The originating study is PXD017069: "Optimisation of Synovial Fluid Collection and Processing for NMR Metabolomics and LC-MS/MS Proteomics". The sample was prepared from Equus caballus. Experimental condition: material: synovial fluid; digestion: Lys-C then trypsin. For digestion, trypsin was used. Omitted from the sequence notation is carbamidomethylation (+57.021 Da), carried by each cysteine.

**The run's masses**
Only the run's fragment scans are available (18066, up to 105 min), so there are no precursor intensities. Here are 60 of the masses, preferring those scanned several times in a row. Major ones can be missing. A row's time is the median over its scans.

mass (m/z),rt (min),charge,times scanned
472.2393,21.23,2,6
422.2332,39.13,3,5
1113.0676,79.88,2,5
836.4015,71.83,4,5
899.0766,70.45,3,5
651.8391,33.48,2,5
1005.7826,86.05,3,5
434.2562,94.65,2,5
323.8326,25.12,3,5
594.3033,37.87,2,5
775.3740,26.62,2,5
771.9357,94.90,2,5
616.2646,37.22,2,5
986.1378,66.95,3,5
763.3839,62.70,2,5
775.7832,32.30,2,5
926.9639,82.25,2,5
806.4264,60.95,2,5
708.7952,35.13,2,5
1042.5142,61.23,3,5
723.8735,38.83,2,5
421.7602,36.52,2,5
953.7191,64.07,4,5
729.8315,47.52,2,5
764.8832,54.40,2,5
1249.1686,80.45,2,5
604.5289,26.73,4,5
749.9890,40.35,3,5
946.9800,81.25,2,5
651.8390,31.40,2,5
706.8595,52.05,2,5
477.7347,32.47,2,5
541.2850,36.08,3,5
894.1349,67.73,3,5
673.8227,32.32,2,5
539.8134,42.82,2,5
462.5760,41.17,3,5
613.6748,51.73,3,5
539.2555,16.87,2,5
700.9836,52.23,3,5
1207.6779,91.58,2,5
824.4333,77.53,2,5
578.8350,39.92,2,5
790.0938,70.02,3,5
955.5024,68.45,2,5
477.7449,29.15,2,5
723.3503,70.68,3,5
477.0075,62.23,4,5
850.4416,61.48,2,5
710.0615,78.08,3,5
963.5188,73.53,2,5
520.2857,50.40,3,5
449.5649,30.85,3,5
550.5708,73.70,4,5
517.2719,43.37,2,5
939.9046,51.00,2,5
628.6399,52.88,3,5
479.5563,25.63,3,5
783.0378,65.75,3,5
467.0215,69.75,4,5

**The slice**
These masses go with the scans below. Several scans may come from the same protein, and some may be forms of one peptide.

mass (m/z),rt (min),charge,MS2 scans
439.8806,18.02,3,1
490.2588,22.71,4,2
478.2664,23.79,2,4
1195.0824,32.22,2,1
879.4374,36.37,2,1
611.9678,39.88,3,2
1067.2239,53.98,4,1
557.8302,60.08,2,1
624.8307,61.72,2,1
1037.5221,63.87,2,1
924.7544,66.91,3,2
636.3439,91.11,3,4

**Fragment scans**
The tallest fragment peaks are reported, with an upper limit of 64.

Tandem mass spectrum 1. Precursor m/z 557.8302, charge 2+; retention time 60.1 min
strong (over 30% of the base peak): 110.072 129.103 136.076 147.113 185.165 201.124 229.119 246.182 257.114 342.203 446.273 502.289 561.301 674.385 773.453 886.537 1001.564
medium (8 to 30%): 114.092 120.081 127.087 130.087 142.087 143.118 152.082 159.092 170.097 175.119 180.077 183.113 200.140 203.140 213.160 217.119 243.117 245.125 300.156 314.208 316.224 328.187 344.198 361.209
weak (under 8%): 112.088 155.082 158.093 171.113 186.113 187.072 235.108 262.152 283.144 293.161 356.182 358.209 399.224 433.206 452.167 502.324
Best hit: IDIVIDALSR - confident, 99%
Labelled peaks:
mz,ion
175.119,y1 +R
262.152,y2 +S
446.273,y4 +AL
561.301,y5 +D
674.385,y6 +I
773.453,y7 +V
886.537,y8 +I
1001.564,y9 +D
229.119,b2 +ID
342.203,b3 +I
158.093,y1-NH3
245.125,y2-NH3
358.209,y3-NH3
201.124,a2
314.208,a3
185.165,internal IV-CO
187.072,internal DA
213.160,internal IV
300.156,internal IDA
328.187,internal DIV
399.224,internal VIDA
112.088,imm(R-NH3)

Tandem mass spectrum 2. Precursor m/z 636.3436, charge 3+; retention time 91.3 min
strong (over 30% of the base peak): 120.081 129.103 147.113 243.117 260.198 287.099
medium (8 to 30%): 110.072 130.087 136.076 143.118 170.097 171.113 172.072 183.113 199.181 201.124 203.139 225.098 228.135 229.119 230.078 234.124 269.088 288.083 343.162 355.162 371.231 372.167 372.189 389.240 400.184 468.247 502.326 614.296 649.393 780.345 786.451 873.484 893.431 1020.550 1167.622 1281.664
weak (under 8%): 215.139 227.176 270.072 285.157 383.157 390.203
Best hit: IGNDLLNFFSHFIELK - confident, 99%
Labelled peaks:
mz,ion
147.113,y1 +K
260.198,y2 +L
389.240,y3 +E
502.326,y4 +I
649.393,y5 +F
786.451,y6 +H
873.484,y7 +S
1020.550,y8 +F
1167.622,y9 +F
1281.664,y10 +N
171.113,b2 +IG
285.157,b3 +N
400.184,b4 +D
129.103,y1-H2O
130.087,y1-NH3
371.231,y3-H2O
383.157,b4-NH3
143.118,a2
372.189,a4
172.072,internal GN
199.181,internal LL-CO
201.124,internal DL-CO
225.098,internal SH
227.176,internal LL
228.135,internal LN
229.119,internal DL
230.078,internal ND
287.099,internal GND
343.162,internal NDL
372.167,internal FSH
390.203,internal FIE
110.072,imm(H)
120.081,imm(F)

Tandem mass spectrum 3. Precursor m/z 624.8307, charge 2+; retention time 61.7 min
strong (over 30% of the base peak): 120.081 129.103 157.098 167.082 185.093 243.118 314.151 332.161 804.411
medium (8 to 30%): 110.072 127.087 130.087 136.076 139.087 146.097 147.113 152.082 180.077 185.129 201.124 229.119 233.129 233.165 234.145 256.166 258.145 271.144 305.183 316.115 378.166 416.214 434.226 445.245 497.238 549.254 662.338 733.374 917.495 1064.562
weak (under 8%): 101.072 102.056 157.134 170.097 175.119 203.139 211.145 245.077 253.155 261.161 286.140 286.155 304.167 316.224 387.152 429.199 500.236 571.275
Best hit: SMLLAAQQVCK - leaning, 70%
Labelled peaks:
mz,ion
147.113,y1 +K
662.338,y5
733.374,y6 +A
804.411,y7 +A
917.495,y8 +L
332.161,b3 +SML
445.245,b4 +L
129.103,y1-H2O
130.087,y1-NH3
314.151,b3-H2O
304.167,a3
256.166,internal LAA
271.144,internal AAQ
101.072,imm(Q)

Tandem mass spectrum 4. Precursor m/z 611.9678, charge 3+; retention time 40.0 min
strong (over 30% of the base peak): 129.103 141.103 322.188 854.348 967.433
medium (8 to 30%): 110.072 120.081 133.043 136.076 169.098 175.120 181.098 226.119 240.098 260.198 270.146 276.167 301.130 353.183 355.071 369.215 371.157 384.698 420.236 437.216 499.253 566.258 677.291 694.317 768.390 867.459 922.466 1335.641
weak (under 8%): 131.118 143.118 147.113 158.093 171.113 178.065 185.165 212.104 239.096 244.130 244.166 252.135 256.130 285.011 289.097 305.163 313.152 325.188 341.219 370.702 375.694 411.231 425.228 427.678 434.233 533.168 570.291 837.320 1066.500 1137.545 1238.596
Best hit: PASDKPTAVICQEDFR - confident, 99%
Labelled peaks:
mz,ion
175.120,y1 +R
322.188,y2 +F
437.216,y3 +D
566.258,y4 +E
694.317,y5 +Q
854.348,y6 +C
427.678,y6 2+
967.433,y7 +I
1066.500,y8 +V
1137.545,y9 +A
1238.596,y10 +T
1335.641,y11 +P
169.098,b2 +PA
256.130,b3 +S
371.157,b4 +D
499.253,b5 +K
768.390,b8 +PTA
384.698,b8 2+
867.459,b9 +V
434.233,b9 2+
158.093,y1-NH3
305.163,y2-NH3
677.291,y5-NH3
837.320,y6-NH3
375.694,b8-H2O 2+
425.228,b9-H2O 2+
141.103,a2
143.118,internal AV-CO
171.113,internal AV
244.130,internal DK
252.135,internal PTA-H2O
270.146,internal PTA
289.097,internal CQ
369.215,internal PTAV
533.168,internal CQED
120.081,imm(F)
133.043,imm(C(cam))

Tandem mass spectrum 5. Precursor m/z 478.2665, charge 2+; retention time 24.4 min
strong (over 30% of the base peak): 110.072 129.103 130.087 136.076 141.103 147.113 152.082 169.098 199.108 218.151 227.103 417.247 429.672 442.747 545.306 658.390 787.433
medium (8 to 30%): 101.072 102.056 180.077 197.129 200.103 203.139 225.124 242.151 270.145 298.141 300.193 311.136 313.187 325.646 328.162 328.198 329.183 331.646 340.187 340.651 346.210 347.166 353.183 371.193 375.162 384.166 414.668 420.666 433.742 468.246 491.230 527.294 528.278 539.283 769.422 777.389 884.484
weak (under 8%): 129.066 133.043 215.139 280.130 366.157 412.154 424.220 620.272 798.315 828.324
Best hit: APELQAQAK - confident, 99%
Labelled peaks:
mz,ion
147.113,y1 +K
218.151,y2 +A
346.210,y3 +Q
417.247,y4 +A
545.306,y5 +Q
658.390,y6 +L
787.433,y7 +E
884.484,y8 +P
442.747,y8 2+
169.098,b2 +AP
298.141,b3 +E
539.283,b5 +LQ
129.103,y1-H2O
130.087,y1-NH3
328.198,y3-H2O
329.183,y3-NH3
528.278,y5-NH3
769.422,y7-H2O
433.742,y8-H2O 2+
280.130,b3-H2O
141.103,a2
270.145,a3
199.108,internal PE-CO
200.103,internal QA
227.103,internal PE
242.151,internal LQ
313.187,internal LQA
328.162,internal QAQ
340.187,internal PEL
353.183,internal ELQ-H2O
371.193,internal ELQ
468.246,internal PELQ
101.072,imm(Q)
102.056,imm(E)

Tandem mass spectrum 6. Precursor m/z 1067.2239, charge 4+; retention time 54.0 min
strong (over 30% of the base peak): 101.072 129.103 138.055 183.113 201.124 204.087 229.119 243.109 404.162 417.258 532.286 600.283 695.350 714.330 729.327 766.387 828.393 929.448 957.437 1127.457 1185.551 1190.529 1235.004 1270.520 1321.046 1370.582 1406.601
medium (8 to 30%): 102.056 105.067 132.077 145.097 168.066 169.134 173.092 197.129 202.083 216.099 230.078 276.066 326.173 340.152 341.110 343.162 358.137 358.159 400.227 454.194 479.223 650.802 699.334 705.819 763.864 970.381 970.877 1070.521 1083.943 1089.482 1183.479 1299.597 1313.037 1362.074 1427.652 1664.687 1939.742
Best hit: KCDPVEVELDNQVVTASQSNICDEESETCYAYDRNK - confident, 99%
Labelled peaks:
mz,ion
417.258,y3 +RNK
532.286,y4 +D
695.350,y5 +Y
766.387,y6 +A
929.448,y7 +Y
1089.482,y8 +C
1190.529,y9 +T
1406.601,y11 +SE
1664.687,y13 +EE
1939.742,y15 +CD
970.381,y15 2+
1083.943,y17 2+ +NI
1127.457,y18 2+ +S
1235.004,y20 2+ +SQ
1270.520,y21 2+ +A
1321.046,y22 2+ +T
1370.582,y23 2+ +V
404.162,b3 +KCD
600.283,b5 +PV
729.327,b6 +E
828.393,b7 +V
957.437,b8 +E
479.223,b8 2+
1070.521,b9 +L
1185.551,b10 +D
1299.597,b11 +N
1427.652,b12 +Q
714.330,b12 2+
763.864,b13 2+ +V
129.103,y1-H2O
1362.074,y23-NH3 2+
705.819,b12-NH3 2+
145.097,internal TA-CO
169.134,internal PV-CO
173.092,internal TA
183.113,internal VT-H2O
197.129,internal PV
201.124,internal VT
202.083,internal SN
216.099,internal SQ
229.119,internal VE
230.078,internal DN
243.109,internal NQ
276.066,internal CD
326.173,internal PVE
340.152,internal EVE-H2O
343.162,internal LDN
358.137,internal DNQ
358.159,internal EVE
101.072,imm(Q)
102.056,imm(E)
970.877,y15 2+ iso1

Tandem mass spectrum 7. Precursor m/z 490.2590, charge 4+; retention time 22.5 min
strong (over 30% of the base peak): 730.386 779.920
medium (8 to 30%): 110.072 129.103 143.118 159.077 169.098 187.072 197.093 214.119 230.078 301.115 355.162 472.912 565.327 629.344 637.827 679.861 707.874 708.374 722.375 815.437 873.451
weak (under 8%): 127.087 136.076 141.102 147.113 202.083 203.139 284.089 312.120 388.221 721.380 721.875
Best hit: unidentified

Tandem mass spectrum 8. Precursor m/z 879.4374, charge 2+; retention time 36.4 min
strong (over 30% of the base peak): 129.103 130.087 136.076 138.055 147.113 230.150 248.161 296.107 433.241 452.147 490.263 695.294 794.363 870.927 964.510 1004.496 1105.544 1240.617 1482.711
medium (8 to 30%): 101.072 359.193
Best hit: CYTNRVPLTYGGQTK - confident, 99%
Labelled peaks:
mz,ion
147.113,y1 +K
248.161,y2 +T
433.241,y4 +GQ
490.263,y5 +G
964.510,y9
695.294,b5
794.363,b6 +V
1004.496,b8 +PL
1105.544,b9 +T
129.103,y1-H2O
130.087,y1-NH3
230.150,y2-H2O
359.193,y3-NH3
296.107,a2
870.927,parent-NH3 2+
101.072,imm(Q)
136.076,imm(Y)

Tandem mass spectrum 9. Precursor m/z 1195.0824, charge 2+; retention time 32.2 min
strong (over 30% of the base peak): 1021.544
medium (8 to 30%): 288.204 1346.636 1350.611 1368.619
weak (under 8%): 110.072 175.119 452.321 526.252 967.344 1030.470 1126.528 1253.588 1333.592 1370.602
Best hit: TKSIFNSAMQEMEVYVENIR - tentative, 60%
Labelled peaks:
mz,ion
175.119,y1 +R
288.204,y2 +I
1021.544,y8
1368.619,b12
1350.611,b12-H2O

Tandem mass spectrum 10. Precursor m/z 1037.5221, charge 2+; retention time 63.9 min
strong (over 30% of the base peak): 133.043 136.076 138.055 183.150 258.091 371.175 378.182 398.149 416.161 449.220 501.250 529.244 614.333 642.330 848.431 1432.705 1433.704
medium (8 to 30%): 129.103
Best hit: IPCSALLQDDITQAVACAK - fairly confident, 90%
Labelled peaks:
mz,ion
378.182,y3 +CAK
449.220,y4 +A
848.431,y8
1432.705,y13
371.175,b3 +IPC
529.244,b5 +SA
642.330,b6 +L
129.103,y1-H2O
183.150,a2
501.250,a5
614.333,a6
258.091,internal PC
416.161,internal PCSA
133.043,imm(C(cam))
1433.704,y13 iso1

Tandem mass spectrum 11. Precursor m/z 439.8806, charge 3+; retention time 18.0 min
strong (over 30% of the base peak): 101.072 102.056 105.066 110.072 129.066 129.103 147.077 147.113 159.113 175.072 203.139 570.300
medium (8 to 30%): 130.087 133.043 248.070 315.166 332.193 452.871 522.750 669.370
Best hit: SSVSCQVTHQGK - confident, 99%
Labelled peaks:
mz,ion
147.113,y1 +K
332.193,y3 +QG
570.300,y5 +TH
669.370,y6 +V
522.750,y9 2+ +SCQ
175.072,b2 +SS
129.103,y1-H2O
130.087,y1-NH3
315.166,y3-NH3
147.077,a2
248.070,internal SC
101.072,imm(Q)
110.072,imm(H)
133.043,imm(C(cam))

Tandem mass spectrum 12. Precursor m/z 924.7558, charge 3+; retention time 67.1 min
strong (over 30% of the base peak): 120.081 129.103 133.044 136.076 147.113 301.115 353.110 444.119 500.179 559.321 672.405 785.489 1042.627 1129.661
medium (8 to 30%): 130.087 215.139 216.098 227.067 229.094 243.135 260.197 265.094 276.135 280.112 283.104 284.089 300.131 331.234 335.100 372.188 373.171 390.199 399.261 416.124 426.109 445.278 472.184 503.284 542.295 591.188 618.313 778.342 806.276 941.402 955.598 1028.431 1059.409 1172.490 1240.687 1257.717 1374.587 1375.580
Best hit: IEFSCSDGYILIGSTTSYCDIQDK - fairly confident, 90%
Labelled peaks:
mz,ion
147.113,y1 +K
503.284,y4 +IQD
618.313,y5 +D
778.342,y6 +C
941.402,y7 +Y
1028.431,y8 +S
1374.587,y12
243.135,b2 +IE
390.199,b3 +F
1059.409,b9
1172.490,b10 +I
129.103,y1-H2O
130.087,y1-NH3
373.171,y3-NH3
372.188,b3-H2O
215.139,a2
335.100,internal SCS
120.081,imm(F)
133.044,imm(C(cam))
136.076,imm(Y)

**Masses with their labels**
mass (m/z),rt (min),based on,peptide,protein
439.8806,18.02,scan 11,SSVSCQVTHQGK,IGL
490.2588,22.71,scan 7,unassigned,-
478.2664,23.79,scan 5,APELQAQAK,APOA2
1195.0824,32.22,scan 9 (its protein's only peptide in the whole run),TKSIFNSAMQEMEVYVENIR (uncertain),"ZMYND8, if the peptide is right (rests on one peptide)"
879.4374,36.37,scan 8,CYTNRVPLTYGGQTK,Joining chain of multimeric IgA and IgM (A0A9L0RV55)
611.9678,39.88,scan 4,PASDKPTAVICQEDFR,C4BPA
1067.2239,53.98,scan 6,KCDPVEVELDNQVVTASQSNICDEESETCYAYDRNK,Joining chain of multimeric IgA and IgM (A0A9L0RV55)
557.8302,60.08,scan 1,IDIVIDALSR,SERPINA6
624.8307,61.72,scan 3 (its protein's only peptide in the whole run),SMLLAAQQVCK (uncertain),"TFAP2C, if the peptide is right (rests on one peptide)"
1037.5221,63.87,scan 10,IPCSALLQDDITQAVACAK,LYZ
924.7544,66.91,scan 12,IEFSCSDGYILIGSTTSYCDIQDK,C4BPA
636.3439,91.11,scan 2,IGNDLLNFFSHFIELK,APOA2

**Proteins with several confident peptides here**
- Scans 2 and 5: 2 peptides of Apolipoprotein A-II (APOA2, P83704). These scans cover residues 31-39 and 56-71 of its 76 residues.
- Scans 4 and 12: 2 peptides of Complement component 4 binding protein alpha (C4BPA, A0A3Q2HVB6). These scans cover residues 253-276 and 458-473 of its 714 residues.
- Scans 6 and 8: 2 peptides of Joining chain of multimeric IgA and IgM (A0A9L0RV55). These scans cover residues 287-337 of its 351 residues.